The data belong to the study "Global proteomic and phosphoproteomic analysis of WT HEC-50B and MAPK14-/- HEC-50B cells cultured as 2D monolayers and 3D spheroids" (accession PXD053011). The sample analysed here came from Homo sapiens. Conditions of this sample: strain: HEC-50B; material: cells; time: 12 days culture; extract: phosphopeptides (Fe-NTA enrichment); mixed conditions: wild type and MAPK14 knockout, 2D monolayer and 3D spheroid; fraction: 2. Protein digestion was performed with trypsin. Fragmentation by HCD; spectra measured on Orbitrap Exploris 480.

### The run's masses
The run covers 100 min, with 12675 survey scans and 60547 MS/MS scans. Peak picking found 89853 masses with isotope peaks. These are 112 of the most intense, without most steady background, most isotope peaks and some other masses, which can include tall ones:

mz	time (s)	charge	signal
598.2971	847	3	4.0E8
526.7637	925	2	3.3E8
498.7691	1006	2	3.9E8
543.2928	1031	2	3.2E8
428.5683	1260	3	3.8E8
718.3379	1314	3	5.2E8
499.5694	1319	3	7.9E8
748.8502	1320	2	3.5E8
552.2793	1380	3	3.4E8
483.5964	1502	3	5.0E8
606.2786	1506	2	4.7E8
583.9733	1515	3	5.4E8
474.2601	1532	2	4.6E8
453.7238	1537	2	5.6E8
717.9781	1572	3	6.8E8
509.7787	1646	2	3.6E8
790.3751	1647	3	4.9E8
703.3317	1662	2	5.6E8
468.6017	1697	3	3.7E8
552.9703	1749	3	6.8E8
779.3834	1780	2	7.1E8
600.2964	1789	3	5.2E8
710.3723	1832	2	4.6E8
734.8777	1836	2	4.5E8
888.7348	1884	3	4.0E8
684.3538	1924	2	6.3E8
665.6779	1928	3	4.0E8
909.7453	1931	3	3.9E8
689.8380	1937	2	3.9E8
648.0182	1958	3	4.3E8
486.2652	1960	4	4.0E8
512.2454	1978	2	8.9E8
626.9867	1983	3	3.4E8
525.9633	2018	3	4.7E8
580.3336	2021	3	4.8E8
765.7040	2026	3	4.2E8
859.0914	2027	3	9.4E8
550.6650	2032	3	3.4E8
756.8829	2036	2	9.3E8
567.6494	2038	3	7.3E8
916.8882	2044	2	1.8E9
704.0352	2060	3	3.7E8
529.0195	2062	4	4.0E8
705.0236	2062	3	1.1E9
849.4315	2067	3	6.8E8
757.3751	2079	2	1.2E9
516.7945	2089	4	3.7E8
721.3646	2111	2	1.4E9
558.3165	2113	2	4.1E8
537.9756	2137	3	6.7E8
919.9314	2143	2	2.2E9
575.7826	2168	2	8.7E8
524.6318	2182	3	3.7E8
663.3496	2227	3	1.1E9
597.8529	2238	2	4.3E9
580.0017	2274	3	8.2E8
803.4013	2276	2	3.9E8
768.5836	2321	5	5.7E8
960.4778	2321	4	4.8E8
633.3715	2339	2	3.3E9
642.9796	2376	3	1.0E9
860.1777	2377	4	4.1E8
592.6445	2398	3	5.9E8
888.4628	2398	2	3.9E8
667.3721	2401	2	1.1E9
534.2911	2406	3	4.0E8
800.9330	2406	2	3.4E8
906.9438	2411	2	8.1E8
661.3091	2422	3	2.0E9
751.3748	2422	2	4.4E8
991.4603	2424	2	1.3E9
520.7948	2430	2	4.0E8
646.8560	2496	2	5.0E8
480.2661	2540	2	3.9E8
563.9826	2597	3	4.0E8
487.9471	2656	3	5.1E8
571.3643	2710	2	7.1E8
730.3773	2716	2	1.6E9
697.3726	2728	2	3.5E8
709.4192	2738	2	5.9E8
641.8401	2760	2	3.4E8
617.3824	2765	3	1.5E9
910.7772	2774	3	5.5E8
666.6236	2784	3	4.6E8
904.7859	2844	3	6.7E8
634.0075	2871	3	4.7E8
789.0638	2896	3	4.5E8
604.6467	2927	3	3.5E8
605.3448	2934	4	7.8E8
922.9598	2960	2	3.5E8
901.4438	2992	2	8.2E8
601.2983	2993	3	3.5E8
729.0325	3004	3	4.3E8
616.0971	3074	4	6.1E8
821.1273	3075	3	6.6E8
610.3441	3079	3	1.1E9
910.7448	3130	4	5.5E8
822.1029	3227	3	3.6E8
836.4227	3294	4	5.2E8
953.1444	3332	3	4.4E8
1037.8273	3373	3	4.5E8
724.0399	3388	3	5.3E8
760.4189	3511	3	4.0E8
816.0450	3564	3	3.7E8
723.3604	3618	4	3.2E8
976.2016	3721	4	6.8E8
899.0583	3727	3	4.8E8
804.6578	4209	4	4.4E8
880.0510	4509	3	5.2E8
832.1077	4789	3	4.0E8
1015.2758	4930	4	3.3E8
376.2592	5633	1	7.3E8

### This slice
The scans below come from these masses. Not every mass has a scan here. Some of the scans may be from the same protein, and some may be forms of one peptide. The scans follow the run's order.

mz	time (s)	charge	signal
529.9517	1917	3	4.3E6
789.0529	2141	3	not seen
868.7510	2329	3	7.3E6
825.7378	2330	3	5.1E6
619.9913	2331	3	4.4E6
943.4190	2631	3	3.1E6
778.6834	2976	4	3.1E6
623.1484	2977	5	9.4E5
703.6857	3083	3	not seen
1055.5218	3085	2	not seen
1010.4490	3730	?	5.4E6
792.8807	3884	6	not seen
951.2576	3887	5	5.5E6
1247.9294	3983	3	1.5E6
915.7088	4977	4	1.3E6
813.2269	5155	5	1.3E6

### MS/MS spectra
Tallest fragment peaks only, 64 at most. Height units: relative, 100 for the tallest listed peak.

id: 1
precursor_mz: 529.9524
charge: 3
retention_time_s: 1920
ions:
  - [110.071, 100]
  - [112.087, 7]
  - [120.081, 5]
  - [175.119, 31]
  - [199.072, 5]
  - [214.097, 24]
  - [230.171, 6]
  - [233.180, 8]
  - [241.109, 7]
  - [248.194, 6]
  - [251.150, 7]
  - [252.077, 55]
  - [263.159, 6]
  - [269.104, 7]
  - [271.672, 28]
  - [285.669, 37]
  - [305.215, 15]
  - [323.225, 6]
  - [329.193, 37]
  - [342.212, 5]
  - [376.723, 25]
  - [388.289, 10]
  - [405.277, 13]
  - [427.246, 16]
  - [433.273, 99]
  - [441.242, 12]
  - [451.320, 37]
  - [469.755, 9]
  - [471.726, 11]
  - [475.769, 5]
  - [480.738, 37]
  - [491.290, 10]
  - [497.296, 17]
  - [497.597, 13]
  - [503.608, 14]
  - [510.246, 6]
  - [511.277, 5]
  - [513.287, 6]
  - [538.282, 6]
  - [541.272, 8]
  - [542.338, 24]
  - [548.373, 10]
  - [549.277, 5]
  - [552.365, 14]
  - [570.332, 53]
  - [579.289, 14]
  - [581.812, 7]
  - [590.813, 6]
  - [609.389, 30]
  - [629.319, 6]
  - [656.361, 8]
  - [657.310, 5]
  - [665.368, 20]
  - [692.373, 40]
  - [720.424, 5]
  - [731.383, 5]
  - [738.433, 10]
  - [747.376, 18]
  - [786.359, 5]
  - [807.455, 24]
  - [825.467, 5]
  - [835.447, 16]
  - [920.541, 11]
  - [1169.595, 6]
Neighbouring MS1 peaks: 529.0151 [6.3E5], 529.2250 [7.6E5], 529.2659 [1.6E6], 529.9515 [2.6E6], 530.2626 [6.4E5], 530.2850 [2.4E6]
What each peak is: 110.07: Imm-H, 251.15: HL internal, 285.67: b2²⁺, 305.22: intact tag, 342.21: b3²⁺, 376.72: b4-H3PO4²⁺, 405.28: a1, 433.27: b1, 441.24: b5-H3PO4²⁺, 451.32: y1, 469.76: b6-H3PO4²⁺, 497.30: parent-H3PO4³⁺, 542.34: a2, 552.37: y2, 570.33: b2, 609.39: y3, 720.42: y4-H2O, 738.43: y4, 807.46: y5-H3PO4, 920.54: y6-H3PO4
Putative peptide: [+304.2071]-QHLS[+79.9663]EGTK[+304.2071] (very high)
From: Acyl-CoA-binding domain-containing protein 5 (ACBD5, Q5T8D3)

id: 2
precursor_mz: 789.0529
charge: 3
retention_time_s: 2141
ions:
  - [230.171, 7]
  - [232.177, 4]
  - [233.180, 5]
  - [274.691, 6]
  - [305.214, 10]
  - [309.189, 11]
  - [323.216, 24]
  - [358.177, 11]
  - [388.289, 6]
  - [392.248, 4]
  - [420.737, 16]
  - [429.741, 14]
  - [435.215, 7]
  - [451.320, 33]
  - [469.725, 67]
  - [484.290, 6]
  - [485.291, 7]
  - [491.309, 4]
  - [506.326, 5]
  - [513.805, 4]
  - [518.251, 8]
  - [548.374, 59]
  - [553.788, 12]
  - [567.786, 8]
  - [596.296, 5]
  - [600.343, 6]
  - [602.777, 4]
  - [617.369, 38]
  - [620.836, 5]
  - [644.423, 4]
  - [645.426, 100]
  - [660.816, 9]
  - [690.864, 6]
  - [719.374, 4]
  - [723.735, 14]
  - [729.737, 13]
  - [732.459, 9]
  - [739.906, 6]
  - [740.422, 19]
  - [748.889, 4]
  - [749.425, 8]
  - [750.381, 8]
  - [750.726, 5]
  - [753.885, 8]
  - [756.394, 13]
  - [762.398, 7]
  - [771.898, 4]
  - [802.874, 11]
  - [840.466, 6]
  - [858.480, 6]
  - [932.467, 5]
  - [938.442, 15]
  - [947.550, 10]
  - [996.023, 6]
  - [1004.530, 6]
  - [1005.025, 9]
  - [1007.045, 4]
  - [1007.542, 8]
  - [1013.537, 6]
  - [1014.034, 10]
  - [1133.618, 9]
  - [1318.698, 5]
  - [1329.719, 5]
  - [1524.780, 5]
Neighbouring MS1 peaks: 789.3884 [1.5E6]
What each peak is: 274.69: y2²⁺, 305.21: intact tag, 309.19: b3-H3PO4²⁺, 323.22: y3²⁺, 358.18: b3²⁺, 392.25: b1, 435.22: b5²⁺, 451.32: y1, 469.73: b6-H3PO4²⁺, 518.25: b7-H3PO4²⁺, 548.37: y2, 567.79: b8-H3PO4²⁺, 596.30: b9-H3PO4²⁺, 617.37: b3-H3PO4, 645.43: y3, 660.82: b10-H3PO4²⁺, 732.46: y4, 756.39: parent-H3PO4³⁺, 938.44: b6-H3PO4, 947.55: y7, 1133.62: y9, 1329.72: y11
Putative peptide: [+304.2071]-SRS[+79.9663]PGS[+79.9663]PVGEGTGSPPK[+304.2071] (high)
From: Alpha-adducin (ADD1, P35611)

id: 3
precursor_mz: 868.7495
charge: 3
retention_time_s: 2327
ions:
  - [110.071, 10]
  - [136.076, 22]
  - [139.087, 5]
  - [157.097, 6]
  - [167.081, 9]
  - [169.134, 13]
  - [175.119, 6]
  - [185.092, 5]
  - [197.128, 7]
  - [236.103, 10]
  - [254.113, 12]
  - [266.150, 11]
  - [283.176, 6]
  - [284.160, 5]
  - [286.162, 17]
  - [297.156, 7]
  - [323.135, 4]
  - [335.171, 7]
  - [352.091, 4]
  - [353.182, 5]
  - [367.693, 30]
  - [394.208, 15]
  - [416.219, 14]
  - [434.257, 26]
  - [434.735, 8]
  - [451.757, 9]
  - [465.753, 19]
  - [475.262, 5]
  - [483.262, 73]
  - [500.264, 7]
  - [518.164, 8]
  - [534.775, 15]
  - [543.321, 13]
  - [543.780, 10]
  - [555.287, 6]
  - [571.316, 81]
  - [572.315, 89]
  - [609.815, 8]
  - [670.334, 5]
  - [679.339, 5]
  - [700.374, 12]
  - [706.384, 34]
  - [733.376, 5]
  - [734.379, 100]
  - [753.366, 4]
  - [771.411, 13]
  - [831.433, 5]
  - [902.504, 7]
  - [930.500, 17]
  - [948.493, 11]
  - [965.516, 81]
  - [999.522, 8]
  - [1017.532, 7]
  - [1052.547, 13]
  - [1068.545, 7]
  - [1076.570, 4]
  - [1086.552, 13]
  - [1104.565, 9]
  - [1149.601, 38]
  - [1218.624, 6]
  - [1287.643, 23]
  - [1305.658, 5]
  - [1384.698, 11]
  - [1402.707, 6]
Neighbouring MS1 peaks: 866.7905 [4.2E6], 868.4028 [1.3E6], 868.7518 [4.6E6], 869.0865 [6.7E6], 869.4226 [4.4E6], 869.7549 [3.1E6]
What each peak is: 110.07: Imm-H, 136.08: Imm-Y, 157.10: GV internal, 167.08: SP-H2O internal, 169.13: PV-CO internal, 175.12: y1, 185.09: SP internal, 197.13: PV internal, 266.15: PPA internal, 284.16: PVS internal, 286.16: b2²⁺, 297.16: PAQ internal, 352.09: PSS[+79.9663] internal, 353.18: SPPA internal, 367.69: b3²⁺, 394.21: PPAQ internal, 416.22: b4²⁺, 434.26: b1, 434.74: y9²⁺, 465.75: b5²⁺, 475.26: y5, 483.26: y10²⁺, 500.26: b6-H2O²⁺, 543.32: a2, 543.78: b7-H2O²⁺, 555.29: y6-NH3, 571.32: b2, 572.32: y6, 609.82: y13-H3PO4²⁺, 679.34: b10-H3PO4²⁺, 700.37: y7, 706.38: a3, 734.38: b3, 771.41: y8, 831.43: b4, 902.50: a5, 930.50: b5, 948.49: y10-NH3, 965.52: y10, 999.52: b6-H2O, 1017.53: b6, 1052.55: y11, 1076.57: a7, 1086.55: b7-H2O, 1104.57: b7, 1149.60: y12, 1218.62: y13-H3PO4, 1305.66: y14-H3PO4, 1402.71: y15-H3PO4
Putative peptide: [+304.2071]-EHYPVSSPSS[+79.9663]PSPPAQPGGVSR (high)
From: Ankyrin repeat domain-containing protein 17 (ANKRD17, O75179)

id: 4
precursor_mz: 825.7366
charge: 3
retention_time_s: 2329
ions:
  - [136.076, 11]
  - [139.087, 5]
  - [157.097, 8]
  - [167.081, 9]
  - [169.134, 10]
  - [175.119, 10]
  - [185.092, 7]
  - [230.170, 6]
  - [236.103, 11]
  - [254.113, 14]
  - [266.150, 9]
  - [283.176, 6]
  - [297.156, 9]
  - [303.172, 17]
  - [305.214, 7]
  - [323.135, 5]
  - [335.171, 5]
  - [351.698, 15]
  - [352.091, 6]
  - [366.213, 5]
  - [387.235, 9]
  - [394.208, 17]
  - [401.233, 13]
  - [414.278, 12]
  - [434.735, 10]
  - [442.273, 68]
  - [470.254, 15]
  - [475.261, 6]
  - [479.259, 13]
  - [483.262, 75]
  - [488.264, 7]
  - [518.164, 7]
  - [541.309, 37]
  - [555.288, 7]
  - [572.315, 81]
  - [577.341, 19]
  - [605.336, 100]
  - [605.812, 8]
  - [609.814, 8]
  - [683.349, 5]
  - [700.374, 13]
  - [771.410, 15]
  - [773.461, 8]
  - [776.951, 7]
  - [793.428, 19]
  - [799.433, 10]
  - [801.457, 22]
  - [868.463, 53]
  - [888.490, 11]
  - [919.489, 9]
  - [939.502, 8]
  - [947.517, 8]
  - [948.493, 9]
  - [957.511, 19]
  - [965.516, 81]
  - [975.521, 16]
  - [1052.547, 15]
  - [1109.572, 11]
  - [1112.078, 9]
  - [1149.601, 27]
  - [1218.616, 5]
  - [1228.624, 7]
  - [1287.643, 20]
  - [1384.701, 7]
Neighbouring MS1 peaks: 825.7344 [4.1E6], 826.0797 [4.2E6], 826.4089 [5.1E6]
Compared with scan 3, the neutral mass is about 129.04 Da lighter. The two peak together, so the shorter may have broken off the longer in the ion source. Shared peaks include scan 3's y6, y7, y8, y9²⁺, y10, y10²⁺, y11 and y12. Moved by the same mass, divided by the ion's charge: that scan's b2 to 442.27 (b1 here), b3 to 605.34 (b2 here), b3²⁺ to 303.17 (b2²⁺ here), b4²⁺ to 351.70 (b3²⁺ here), b5 to 801.46 (b4 here).
What each peak is: 136.08: Imm-Y, 157.10: GV internal, 167.08: SP-H2O internal, 175.12: y1, 185.09: SP internal, 266.15: PPA internal, 297.16: PAQ internal, 303.17: b2²⁺, 305.21: intact tag, 351.70: b3²⁺, 352.09: PSS[+79.9663] internal, 394.21: PPAQ internal, 401.23: b4²⁺, 414.28: a1, 434.74: y9²⁺, 442.27: b1, 475.26: y5, 479.26: b6-H2O²⁺, 483.26: y10²⁺, 488.26: b6²⁺, 555.29: y6-NH3, 572.32: y6, 577.34: a2, 605.34: b2, 609.81: y13-H3PO4²⁺, 683.35: y7-NH3, 700.37: y7, 771.41: y8, 773.46: a4, 801.46: b4, 868.46: y9, 888.49: b5, 948.49: y10-NH3, 957.51: b6-H2O, 965.52: y10, 975.52: b6, 1052.55: y11, 1149.60: y12, 1218.62: y13-H3PO4, 1228.62: b9-H3PO4
Putative peptide: [+304.2071]-HYPVSSPSS[+79.9663]PSPPAQPGGVSR (high)
From: Ankyrin repeat domain-containing protein 17 (ANKRD17, O75179)

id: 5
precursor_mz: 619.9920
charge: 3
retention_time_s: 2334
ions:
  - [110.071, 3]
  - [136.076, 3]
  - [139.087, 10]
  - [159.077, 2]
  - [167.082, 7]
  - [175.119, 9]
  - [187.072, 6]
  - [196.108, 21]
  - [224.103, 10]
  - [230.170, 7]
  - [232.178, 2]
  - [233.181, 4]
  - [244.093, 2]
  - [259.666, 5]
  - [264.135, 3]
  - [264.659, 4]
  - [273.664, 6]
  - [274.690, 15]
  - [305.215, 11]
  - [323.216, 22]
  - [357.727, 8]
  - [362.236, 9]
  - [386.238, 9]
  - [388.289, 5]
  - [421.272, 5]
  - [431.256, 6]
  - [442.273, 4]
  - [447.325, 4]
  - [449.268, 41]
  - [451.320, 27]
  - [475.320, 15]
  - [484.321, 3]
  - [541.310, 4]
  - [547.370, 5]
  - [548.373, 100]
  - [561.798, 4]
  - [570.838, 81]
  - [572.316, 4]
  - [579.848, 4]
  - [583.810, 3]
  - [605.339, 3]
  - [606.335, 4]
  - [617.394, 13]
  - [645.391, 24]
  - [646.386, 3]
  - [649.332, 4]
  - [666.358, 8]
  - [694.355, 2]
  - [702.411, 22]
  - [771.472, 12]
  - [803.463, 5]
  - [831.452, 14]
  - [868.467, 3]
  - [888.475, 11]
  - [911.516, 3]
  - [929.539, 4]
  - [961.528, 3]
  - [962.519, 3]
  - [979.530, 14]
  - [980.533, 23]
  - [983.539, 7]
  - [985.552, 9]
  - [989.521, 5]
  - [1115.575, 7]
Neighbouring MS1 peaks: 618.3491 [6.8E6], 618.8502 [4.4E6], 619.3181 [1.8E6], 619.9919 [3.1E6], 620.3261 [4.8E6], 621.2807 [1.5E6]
Compared with scan 2, this peptide measures about 507.18 Da lighter. Shared peaks include that scan's y1, y2, y2²⁺ and y3²⁺.
What each peak is: 159.08: GT internal, 187.07: GE internal, 244.09: GEG internal, 274.69: y2²⁺, 305.22: intact tag, 323.22: y3²⁺, 357.73: y4-H3PO4²⁺, 362.24: b1, 386.24: y5-H3PO4²⁺, 421.27: a2, 431.26: b2-H2O, 449.27: b2, 451.32: y1, 548.37: y2, 617.39: a4, 645.39: b4, 702.41: b5, 771.47: y5-H3PO4, 803.46: a6, 831.45: b6, 888.48: b7, 929.54: y7-H3PO4, 961.53: a8, 989.52: b8, 1115.58: b10-H3PO4
Putative peptide: [+304.2071]-GSPVGEGTGS[+79.9663]PPK[+304.2071] (very high)
From: Alpha-adducin (ADD1, P35611)

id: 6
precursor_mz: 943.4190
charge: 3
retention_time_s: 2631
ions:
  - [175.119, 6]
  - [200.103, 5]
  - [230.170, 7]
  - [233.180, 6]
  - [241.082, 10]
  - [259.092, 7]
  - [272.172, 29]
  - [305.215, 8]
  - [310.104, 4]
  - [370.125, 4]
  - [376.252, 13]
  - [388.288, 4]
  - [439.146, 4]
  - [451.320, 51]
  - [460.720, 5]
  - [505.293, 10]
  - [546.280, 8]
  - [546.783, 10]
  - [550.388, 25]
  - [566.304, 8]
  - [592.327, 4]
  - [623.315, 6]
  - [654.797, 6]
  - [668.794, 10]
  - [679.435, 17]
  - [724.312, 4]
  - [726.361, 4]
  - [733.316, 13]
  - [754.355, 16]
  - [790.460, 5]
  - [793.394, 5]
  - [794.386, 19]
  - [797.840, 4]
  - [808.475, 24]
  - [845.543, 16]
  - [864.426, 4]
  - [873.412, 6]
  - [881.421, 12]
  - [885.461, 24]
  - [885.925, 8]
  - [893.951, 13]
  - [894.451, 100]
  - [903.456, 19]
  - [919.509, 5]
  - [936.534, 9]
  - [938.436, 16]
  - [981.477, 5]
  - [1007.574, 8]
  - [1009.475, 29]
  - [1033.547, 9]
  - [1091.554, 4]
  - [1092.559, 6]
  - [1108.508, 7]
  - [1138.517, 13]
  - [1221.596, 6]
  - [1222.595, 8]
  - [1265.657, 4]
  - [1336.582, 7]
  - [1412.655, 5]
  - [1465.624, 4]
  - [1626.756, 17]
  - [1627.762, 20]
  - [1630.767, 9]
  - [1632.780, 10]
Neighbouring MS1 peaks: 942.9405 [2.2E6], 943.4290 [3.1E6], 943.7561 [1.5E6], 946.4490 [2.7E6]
What each peak is: 305.22: intact tag, 376.25: b1, 451.32: y1, 505.29: b2, 550.39: y2, 592.33: b3, 679.44: y3, 790.46: y4-H2O, 794.39: b5, 808.48: y4, 881.42: b6, 919.51: y5-NH3, 936.53: y5, 938.44: b7, 981.48: a8, 1007.57: y6, 1009.48: b8, 1138.52: b9, 1265.66: y8, 1336.58: b11-H3PO4, 1465.62: b12-H3PO4
Putative peptide: [+304.2071]-AESSDSGAES[+79.9663]EEEEAQEEVK[+304.2071] (very high)
From: Acyl-CoA-binding domain-containing protein 5 (ACBD5, Q5T8D3)

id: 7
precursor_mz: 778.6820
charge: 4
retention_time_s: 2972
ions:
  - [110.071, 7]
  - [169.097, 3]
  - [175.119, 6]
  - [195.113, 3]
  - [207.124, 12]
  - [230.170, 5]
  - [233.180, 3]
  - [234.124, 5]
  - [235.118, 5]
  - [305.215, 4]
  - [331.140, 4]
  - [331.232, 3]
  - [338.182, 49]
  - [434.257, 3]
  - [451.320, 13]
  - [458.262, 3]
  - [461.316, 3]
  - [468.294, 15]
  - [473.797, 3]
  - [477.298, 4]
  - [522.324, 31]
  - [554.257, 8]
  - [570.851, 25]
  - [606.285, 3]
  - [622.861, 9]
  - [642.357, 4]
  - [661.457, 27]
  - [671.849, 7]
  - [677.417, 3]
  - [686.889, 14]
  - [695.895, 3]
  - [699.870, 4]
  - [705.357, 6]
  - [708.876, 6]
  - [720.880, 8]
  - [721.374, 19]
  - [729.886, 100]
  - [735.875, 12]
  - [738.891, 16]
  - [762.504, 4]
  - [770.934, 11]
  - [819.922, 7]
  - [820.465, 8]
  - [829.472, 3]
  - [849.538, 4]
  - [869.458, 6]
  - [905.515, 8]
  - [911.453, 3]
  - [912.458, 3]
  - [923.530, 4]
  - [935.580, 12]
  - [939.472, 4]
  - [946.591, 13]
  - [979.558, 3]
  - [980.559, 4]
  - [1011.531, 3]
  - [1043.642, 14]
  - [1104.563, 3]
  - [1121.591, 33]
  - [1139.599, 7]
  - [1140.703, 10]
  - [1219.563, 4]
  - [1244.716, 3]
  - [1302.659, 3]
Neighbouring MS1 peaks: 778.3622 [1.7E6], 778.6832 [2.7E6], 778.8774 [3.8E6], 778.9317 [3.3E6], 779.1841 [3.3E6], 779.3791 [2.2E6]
What each peak is: 110.07: Imm-H, 169.10: PA internal, 195.11: PP internal, 207.12: PH-CO internal, 235.12: PH internal, 305.22: intact tag, 331.23: y3²⁺, 434.26: b1, 451.32: y1, 468.29: b3-H3PO4²⁺, 473.80: y6²⁺, 522.32: y7²⁺, 570.85: y8²⁺, 606.29: PPDQPA internal, 622.86: b6-H3PO4²⁺, 661.46: y3, 671.85: b6²⁺, 686.89: b7-H3PO4²⁺, 735.88: b7²⁺, 762.50: y4, 770.93: b9-H3PO4²⁺, 819.92: b9²⁺, 820.47: b10-H3PO4²⁺, 849.54: y5, 869.46: b10²⁺, 935.58: b3-H3PO4, 946.59: y6, 1043.64: y7, 1140.70: y8, 1244.72: b6-H3PO4
Putative peptide: [+304.2071]-EK[+304.2071]S[+79.9663]PPDQPAVPHPPPSTPIK[+304.2071] (very high)
From: Alpha-adducin (ADD1, P35611)

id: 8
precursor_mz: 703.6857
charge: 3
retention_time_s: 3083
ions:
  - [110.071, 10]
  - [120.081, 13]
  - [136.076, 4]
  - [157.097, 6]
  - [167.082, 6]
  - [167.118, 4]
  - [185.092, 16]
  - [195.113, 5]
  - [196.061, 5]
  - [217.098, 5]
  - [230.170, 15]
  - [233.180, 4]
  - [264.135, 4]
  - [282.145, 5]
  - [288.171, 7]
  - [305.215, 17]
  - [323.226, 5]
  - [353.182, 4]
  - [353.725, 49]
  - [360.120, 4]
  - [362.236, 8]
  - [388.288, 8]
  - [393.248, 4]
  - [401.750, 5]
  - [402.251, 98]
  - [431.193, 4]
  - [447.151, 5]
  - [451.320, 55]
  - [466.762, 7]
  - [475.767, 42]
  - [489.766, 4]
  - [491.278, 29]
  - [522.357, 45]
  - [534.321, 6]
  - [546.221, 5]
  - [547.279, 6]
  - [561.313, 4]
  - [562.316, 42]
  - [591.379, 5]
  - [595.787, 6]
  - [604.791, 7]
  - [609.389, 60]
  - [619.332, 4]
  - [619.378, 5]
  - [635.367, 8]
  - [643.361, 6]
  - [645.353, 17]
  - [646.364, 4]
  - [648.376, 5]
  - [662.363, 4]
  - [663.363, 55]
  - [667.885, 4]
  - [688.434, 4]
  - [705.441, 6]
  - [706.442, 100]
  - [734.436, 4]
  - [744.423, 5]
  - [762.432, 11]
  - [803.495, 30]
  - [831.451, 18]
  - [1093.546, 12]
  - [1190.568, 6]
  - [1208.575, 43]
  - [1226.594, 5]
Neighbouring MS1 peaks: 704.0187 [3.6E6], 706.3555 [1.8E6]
What each peak is: 120.08: Imm-F, 157.10: PS-CO internal, 167.08: PS-H2O internal, 167.12: PP-CO internal, 185.09: PS internal, 195.11: PP internal, 264.14: PPS-H2O internal, 282.15: PPS internal, 305.22: intact tag, 353.18: PPSA internal, 353.73: y4²⁺, 362.24: b1, 393.25: y5-H2O²⁺, 402.25: y5²⁺, 451.32: y1, 491.28: b2, 522.36: y2, 534.32: a3, 562.32: b3, 591.38: y3-H2O, 609.39: y3, 635.37: a4, 645.35: b4-H2O, 663.36: b4, 688.43: y4-H2O, 706.44: y4, 734.44: a5, 744.42: b5-H2O, 762.43: b5, 803.50: y5, 831.45: b6-H3PO4, 1093.55: b8-H3PO4, 1208.58: b9-H3PO4
Putative peptide: [+304.2071]-GEATVS[+79.9663]FDDPPSAK[+304.2071] (very high)
From: TATA-binding protein-associated factor 2N (TAF15, Q92804) (or a close relative)

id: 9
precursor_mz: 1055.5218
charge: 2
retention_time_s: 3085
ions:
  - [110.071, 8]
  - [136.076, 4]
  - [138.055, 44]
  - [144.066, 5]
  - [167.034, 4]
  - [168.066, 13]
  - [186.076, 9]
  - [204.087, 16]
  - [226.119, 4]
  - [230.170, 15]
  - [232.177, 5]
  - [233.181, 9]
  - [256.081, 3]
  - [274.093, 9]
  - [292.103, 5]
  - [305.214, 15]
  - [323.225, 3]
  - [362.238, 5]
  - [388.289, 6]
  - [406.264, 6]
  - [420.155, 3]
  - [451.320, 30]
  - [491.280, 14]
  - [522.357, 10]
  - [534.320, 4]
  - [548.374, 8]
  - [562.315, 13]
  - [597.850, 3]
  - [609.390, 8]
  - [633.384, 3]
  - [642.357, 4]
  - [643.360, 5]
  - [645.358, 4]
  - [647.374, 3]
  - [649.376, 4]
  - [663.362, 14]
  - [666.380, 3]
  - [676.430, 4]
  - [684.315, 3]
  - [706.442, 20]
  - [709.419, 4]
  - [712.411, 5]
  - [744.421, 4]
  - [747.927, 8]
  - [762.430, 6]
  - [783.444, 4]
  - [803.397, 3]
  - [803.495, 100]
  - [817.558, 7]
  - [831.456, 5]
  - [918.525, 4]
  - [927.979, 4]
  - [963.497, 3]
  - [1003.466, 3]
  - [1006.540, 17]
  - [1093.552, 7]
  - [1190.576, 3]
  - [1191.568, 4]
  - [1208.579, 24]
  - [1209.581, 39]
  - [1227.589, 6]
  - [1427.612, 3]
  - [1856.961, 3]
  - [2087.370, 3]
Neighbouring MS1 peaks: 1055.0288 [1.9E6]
What each peak is: 305.21: intact tag, 362.24: b1, 451.32: y1, 491.28: b2, 522.36: y2, 534.32: a3, 562.32: b3, 609.39: y3, 645.36: b4-H2O, 663.36: b4, 706.44: y4, 744.42: b5-H2O, 762.43: b5, 803.50: y5, 831.46: b6-H3PO4, 918.53: y6, 1093.55: b8-H3PO4, 1208.58: b9-H3PO4, 1209.58: b9-H3PO4 M+1
Putative peptide: [+304.2071]-GEATVS[+79.9663]FDDPPSAK[+304.2071] with an M+1 precursor (very high)
From: TATA-binding protein-associated factor 2N (TAF15, Q92804) (or a close relative)

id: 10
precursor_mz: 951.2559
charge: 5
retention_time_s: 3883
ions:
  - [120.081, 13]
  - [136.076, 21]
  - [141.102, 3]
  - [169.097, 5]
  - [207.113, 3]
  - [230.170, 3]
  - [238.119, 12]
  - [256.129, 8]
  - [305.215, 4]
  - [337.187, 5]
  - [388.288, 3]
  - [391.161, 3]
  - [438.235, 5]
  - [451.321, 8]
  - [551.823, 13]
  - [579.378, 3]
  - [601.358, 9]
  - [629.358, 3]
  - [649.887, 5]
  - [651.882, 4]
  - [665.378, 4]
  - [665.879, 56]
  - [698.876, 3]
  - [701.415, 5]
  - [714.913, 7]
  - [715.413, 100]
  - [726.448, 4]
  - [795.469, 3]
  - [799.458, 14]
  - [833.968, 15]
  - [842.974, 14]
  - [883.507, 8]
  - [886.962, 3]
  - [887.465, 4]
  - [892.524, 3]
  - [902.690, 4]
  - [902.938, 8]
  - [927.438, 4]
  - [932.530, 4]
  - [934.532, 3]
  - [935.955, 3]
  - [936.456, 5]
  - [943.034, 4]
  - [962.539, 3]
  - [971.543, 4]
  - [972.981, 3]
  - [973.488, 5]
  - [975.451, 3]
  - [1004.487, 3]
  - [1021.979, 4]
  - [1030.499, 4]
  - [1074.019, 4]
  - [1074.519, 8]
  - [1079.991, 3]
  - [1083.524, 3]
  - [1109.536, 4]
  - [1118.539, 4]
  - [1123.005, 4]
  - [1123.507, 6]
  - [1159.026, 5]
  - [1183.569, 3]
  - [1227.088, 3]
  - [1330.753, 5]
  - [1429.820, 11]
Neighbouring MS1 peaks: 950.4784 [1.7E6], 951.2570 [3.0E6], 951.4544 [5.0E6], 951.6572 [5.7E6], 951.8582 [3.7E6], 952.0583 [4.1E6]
What each peak is: 120.08: Imm-F, 136.08: Imm-Y, 141.10: PA-CO internal, 169.10: PA internal, 238.12: PAS-H2O internal, 256.13: PAS internal, 305.22: intact tag, 451.32: y1, 551.82: b4²⁺, 579.38: y2, 601.36: b5²⁺, 649.89: y8-H3PO4²⁺, 665.88: b6²⁺, 698.88: y8²⁺, 715.41: b7²⁺, 726.45: y3, 795.47: y4-H3PO4, 799.46: b9²⁺, 833.97: b10-H2O²⁺, 842.97: b10²⁺, 883.51: b11-H2O²⁺, 932.53: y5-H3PO4, 935.96: y13-H3PO4²⁺, 936.46: y13-H3PO4²⁺ M+1, 943.03: b12²⁺, 962.54: b13-H2O²⁺, 971.54: b13²⁺, 1021.98: y15-H3PO4²⁺, 1030.50: y5, 1123.01: y17-H3PO4²⁺, 1123.51: y17-H3PO4²⁺ M+1, 1330.75: b6, 1429.82: b7
Putative peptide: [+304.2071]-K[+304.2071]YSDVEVPASVTGYSFASDGDSGTC[+57.0215]S[+79.9663]PLRHS[+79.9663]FQK[+304.2071] (moderate) or [+304.2071]-K[+304.2071]YSDVEVPASVTGYSFASDGDS[+79.9663]GTC[+57.0215]SPLRHS[+79.9663]FQK[+304.2071] (very low)
Positional isomers that this scan does not fully resolve.
From: Alpha-adducin (ADD1, P35611)

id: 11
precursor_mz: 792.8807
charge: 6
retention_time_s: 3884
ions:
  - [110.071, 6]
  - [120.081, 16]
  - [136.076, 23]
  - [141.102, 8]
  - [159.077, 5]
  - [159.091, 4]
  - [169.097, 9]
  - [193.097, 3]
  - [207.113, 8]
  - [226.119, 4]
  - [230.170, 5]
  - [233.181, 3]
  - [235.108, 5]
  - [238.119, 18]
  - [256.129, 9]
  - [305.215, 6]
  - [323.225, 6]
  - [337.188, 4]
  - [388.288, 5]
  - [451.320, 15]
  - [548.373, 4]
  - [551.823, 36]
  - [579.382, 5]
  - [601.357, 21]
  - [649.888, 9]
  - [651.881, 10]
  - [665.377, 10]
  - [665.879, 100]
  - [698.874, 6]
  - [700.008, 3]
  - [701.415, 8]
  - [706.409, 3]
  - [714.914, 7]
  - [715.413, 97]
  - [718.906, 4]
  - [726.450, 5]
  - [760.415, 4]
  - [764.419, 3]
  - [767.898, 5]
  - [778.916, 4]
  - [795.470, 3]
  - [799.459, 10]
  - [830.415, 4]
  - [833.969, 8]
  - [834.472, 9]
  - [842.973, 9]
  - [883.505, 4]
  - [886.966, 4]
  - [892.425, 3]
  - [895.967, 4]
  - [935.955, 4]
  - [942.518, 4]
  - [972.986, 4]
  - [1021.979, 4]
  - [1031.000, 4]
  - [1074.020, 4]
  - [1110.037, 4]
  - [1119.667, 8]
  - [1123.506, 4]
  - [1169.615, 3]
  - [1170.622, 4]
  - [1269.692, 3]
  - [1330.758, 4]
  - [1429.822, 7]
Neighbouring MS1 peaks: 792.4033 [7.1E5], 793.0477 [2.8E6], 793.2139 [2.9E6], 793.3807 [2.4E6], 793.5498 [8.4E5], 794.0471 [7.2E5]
What each peak is: 110.07: Imm-H, 120.08: Imm-F, 136.08: Imm-Y, 141.10: PA-CO internal, 159.08: AS internal, 169.10: PA internal, 207.11: SF-CO internal, 235.11: SF internal, 238.12: PAS-H2O internal, 256.13: PAS internal, 305.22: intact tag, 451.32: y1, 551.82: b4²⁺, 579.38: y2, 601.36: b5²⁺, 649.89: y8-H3PO4²⁺, 665.88: b6²⁺, 698.87: y8²⁺, 706.41: b7-H2O²⁺, 715.41: b7²⁺, 726.45: y3, 795.47: y4-H3PO4, 799.46: b9²⁺, 833.97: b10-H2O²⁺, 834.47: b10-H2O²⁺ M+1, 842.97: b10²⁺, 883.51: b11-H2O²⁺, 935.96: y13-H3PO4²⁺, 1021.98: y15-H3PO4²⁺, 1330.76: b6, 1429.82: b7
Putative peptide: [+304.2071]-K[+304.2071]YSDVEVPASVTGYSFASDGDSGTC[+57.0215]S[+79.9663]PLRHS[+79.9663]FQK[+304.2071] (moderate) or [+304.2071]-K[+304.2071]YSDVEVPASVTGYSFASDGDS[+79.9663]GTC[+57.0215]SPLRHS[+79.9663]FQK[+304.2071] (very low)
Positional isomers that this scan does not fully resolve.
From: Alpha-adducin (ADD1, P35611), if the peptide is right

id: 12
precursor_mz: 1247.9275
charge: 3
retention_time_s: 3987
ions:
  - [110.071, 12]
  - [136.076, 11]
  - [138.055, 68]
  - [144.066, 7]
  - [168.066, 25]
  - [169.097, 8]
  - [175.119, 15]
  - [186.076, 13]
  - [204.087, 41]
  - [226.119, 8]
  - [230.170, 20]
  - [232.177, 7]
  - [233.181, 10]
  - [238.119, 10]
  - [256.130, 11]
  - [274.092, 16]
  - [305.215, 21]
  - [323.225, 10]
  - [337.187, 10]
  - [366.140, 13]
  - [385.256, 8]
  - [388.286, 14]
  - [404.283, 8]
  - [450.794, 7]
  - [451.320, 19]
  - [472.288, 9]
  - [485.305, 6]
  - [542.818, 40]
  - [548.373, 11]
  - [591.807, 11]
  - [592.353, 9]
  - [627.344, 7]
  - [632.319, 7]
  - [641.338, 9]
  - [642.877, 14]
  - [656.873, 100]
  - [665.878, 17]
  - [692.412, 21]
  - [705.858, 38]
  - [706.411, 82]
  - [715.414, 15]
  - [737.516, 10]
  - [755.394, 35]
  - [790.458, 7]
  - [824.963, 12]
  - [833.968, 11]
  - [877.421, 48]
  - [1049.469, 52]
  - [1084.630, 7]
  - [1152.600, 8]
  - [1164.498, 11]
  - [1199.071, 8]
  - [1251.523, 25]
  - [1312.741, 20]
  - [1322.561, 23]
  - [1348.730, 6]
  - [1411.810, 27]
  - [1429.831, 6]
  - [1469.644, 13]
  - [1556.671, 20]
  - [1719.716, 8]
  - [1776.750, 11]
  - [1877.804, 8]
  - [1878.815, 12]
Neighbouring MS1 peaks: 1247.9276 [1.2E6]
What each peak is: 136.08: Imm-Y, 169.10: PA internal, 175.12: y1, 238.12: PAS-H2O internal, 256.13: PAS internal, 305.22: intact tag, 385.26: y3, 450.79: b2²⁺, 472.29: y4, 485.31: b3-H3PO4²⁺, 542.82: b4-H3PO4²⁺, 591.81: b4²⁺, 592.35: b5-H3PO4²⁺, 632.32: y5, 641.34: b5²⁺, 656.87: b6-H3PO4²⁺, 705.86: b6²⁺, 706.41: b7-H3PO4²⁺, 737.52: b1, 755.39: b7²⁺, 790.46: b9-H3PO4²⁺, 833.97: b10-H3PO4²⁺, 877.42: y8, 1049.47: y10, 1084.63: b4-H3PO4, 1164.50: y11, 1251.52: y12, 1312.74: b6-H3PO4, 1322.56: y13, 1411.81: b7-H3PO4, 1469.64: y14, 1556.67: y15, 1719.72: y16, 1776.75: y17, 1877.80: y18, 1878.82: y18 M+1
Putative peptide: [+304.2071]-K[+304.2071]YS[+79.9663]DVEVPASVTGYSFASDGDSGTC[+57.0215]SPLR with an M+1 precursor (very high)
From: Alpha-adducin (ADD1, P35611)

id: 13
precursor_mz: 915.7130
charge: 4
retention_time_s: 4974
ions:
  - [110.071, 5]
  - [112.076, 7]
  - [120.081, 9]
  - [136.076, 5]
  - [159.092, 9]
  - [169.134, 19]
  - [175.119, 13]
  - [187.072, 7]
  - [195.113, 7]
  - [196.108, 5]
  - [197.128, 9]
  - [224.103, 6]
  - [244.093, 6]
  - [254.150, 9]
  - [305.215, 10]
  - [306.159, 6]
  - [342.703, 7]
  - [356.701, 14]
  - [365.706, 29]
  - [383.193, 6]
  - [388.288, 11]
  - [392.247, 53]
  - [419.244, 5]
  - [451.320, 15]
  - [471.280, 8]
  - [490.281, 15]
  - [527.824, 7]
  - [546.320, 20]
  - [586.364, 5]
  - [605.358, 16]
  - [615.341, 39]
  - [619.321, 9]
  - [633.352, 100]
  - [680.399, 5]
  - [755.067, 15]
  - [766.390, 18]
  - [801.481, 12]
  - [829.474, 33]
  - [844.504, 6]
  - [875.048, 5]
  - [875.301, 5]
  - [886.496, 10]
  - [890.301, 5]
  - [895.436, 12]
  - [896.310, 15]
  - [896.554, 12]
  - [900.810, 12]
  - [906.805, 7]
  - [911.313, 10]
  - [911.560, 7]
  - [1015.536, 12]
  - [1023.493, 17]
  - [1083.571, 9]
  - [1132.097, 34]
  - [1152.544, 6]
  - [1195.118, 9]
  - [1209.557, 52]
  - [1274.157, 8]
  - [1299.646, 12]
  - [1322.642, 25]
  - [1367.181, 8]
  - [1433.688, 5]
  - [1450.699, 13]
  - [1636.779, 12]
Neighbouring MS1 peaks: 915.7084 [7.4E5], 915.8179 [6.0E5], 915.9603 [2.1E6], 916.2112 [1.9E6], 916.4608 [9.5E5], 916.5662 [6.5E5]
What each peak is: 120.08: Imm-F, 159.09: Imm-W, 169.13: PV-CO internal, 175.12: y1, 187.07: GE internal, 195.11: PP internal, 197.13: PV internal, 244.09: GEG internal, 254.15: PVG internal, 305.22: intact tag, 306.16: y2, 383.19: PVGE internal, 392.25: b1, 419.24: y3, 490.28: y4, 546.32: b3, 605.36: a4, 615.34: b4-H2O, 619.32: y5, 633.35: b4, 755.07: y16³⁺, 766.39: y6, 801.48: a6, 829.47: b6, 844.50: PK[+304.2071]WQ internal, 886.50: b7, 895.44: y7, 1015.54: b8, 1023.49: y8, 1083.57: y15²⁺, 1132.10: y16²⁺, 1152.54: y9, 1195.12: y18-H3PO4²⁺, 1209.56: y10, 1274.16: y20-H3PO4²⁺, 1299.65: b12-H3PO4, 1322.64: y11, 1367.18: y22-H3PO4²⁺, 1450.70: y12, 1636.78: y13
Putative peptide: [+304.2071]-SPGSPVGEGTGS[+79.9663]PPK[+304.2071]WQIGEQEFEALMR (high)
From: Alpha-adducin (ADD1, P35611)

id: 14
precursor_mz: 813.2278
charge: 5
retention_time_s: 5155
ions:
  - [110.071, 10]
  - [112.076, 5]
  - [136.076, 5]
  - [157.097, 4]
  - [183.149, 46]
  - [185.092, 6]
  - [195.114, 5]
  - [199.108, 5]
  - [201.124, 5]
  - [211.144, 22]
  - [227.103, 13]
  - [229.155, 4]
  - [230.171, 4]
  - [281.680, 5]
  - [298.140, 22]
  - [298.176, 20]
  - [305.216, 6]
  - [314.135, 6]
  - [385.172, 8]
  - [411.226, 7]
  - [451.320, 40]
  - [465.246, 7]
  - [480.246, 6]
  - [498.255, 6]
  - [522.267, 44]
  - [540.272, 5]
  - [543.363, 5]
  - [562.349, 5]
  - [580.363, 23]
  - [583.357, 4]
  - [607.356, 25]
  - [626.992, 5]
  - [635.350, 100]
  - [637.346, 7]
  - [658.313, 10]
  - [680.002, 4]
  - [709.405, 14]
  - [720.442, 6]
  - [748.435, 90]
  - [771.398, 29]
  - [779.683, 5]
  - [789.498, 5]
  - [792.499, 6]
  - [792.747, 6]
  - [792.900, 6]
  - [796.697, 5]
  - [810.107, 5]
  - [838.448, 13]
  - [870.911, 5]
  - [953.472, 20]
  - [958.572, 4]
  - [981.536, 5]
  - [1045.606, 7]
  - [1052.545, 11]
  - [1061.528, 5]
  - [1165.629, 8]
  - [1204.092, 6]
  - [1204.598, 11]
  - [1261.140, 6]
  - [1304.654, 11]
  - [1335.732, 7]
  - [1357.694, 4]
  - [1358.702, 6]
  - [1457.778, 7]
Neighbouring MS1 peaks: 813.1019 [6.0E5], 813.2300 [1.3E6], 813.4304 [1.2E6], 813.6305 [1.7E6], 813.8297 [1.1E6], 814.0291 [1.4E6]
What each peak is: 110.07: Imm-H, 136.08: Imm-Y, 157.10: SP-CO internal, 183.15: LP-CO internal, 185.09: SP internal, 199.11: PE-CO internal, 201.12: IS internal, 211.14: LP internal, 227.10: PE internal, 281.68: y2-H2O²⁺, 298.14: PEA internal, 298.18: PIS internal, 305.22: intact tag, 314.14: SPE internal, 385.17: SPEA internal, 411.23: PEAL internal, 451.32: y1, 465.25: b1, 498.26: PEALS internal, 522.27: b2, 562.35: y2-H2O, 580.36: y2, 607.36: a3, 635.35: b3, 709.41: y3, 720.44: a4, 748.44: b4, 838.45: y4, 953.47: y5, 958.57: b6, 1045.61: b7, 1052.55: y6, 1061.53: y15²⁺, 1165.63: y7, 1204.09: y18²⁺, 1204.60: b30³⁺, 1335.73: y9
Putative peptide: [+304.2071]-C[+57.0215]GLLPISPEALSLGEVAYHDYHGILVDEEEK[+304.2071] (very high)
From: Alpha-adducin (ADD1, P35611)

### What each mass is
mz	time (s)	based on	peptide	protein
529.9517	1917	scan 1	[+304.2071]-QHLS[+79.9663]EGTK[+304.2071]	ACBD5
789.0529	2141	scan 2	[+304.2071]-SRS[+79.9663]PGS[+79.9663]PVGEGTGSPPK[+304.2071]	ADD1
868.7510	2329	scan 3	[+304.2071]-EHYPVSSPSS[+79.9663]PSPPAQPGGVSR	ANKRD17
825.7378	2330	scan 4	[+304.2071]-HYPVSSPSS[+79.9663]PSPPAQPGGVSR	ANKRD17
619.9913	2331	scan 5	[+304.2071]-GSPVGEGTGS[+79.9663]PPK[+304.2071]	ADD1
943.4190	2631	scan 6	[+304.2071]-AESSDSGAES[+79.9663]EEEEAQEEVK[+304.2071]	ACBD5
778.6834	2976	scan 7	[+304.2071]-EK[+304.2071]S[+79.9663]PPDQPAVPHPPPSTPIK[+304.2071]	ADD1
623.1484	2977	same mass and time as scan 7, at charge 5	[+304.2071]-EK[+304.2071]S[+79.9663]PPDQPAVPHPPPSTPIK[+304.2071]	ADD1
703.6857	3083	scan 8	[+304.2071]-GEATVS[+79.9663]FDDPPSAK[+304.2071]	TAF15 (or a close relative)
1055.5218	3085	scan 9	[+304.2071]-GEATVS[+79.9663]FDDPPSAK[+304.2071] with an M+1 precursor	TAF15 (or a close relative)
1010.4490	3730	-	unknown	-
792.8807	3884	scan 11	[+304.2071]-K[+304.2071]YSDVEVPASVTGYSFASDGDSGTC[+57.0215]S[+79.9663]PLRHS[+79.9663]FQK[+304.2071] (uncertain)	ADD1, if the peptide is right
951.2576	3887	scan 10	[+304.2071]-K[+304.2071]YSDVEVPASVTGYSFASDGDSGTC[+57.0215]S[+79.9663]PLRHS[+79.9663]FQK[+304.2071] (site uncertain)	ADD1
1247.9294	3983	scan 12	[+304.2071]-K[+304.2071]YS[+79.9663]DVEVPASVTGYSFASDGDSGTC[+57.0215]SPLR with an M+1 precursor	ADD1
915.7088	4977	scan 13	[+304.2071]-SPGSPVGEGTGS[+79.9663]PPK[+304.2071]WQIGEQEFEALMR	ADD1
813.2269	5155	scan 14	[+304.2071]-C[+57.0215]GLLPISPEALSLGEVAYHDYHGILVDEEEK[+304.2071]	ADD1

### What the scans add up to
- Scans 1 and 6: 2 peptides of Acyl-CoA-binding domain-containing protein 5 (ACBD5, Q5T8D3). These scans cover residues 191-210 and 415-422 of its 534 residues.
- Scans 2, 5, 7, 10, 12, 13 and 14: 7 peptides of Alpha-adducin (ADD1, P35611). These scans cover residues 253-283, 353-382, 406-439 and 598-617 of its 737 residues. Scan 11 may belong here too.
- Scans 3 and 4: 2 peptides of Ankyrin repeat domain-containing protein 17 (ANKRD17, O75179). These scans cover residues 2036-2057 of its 2603 residues.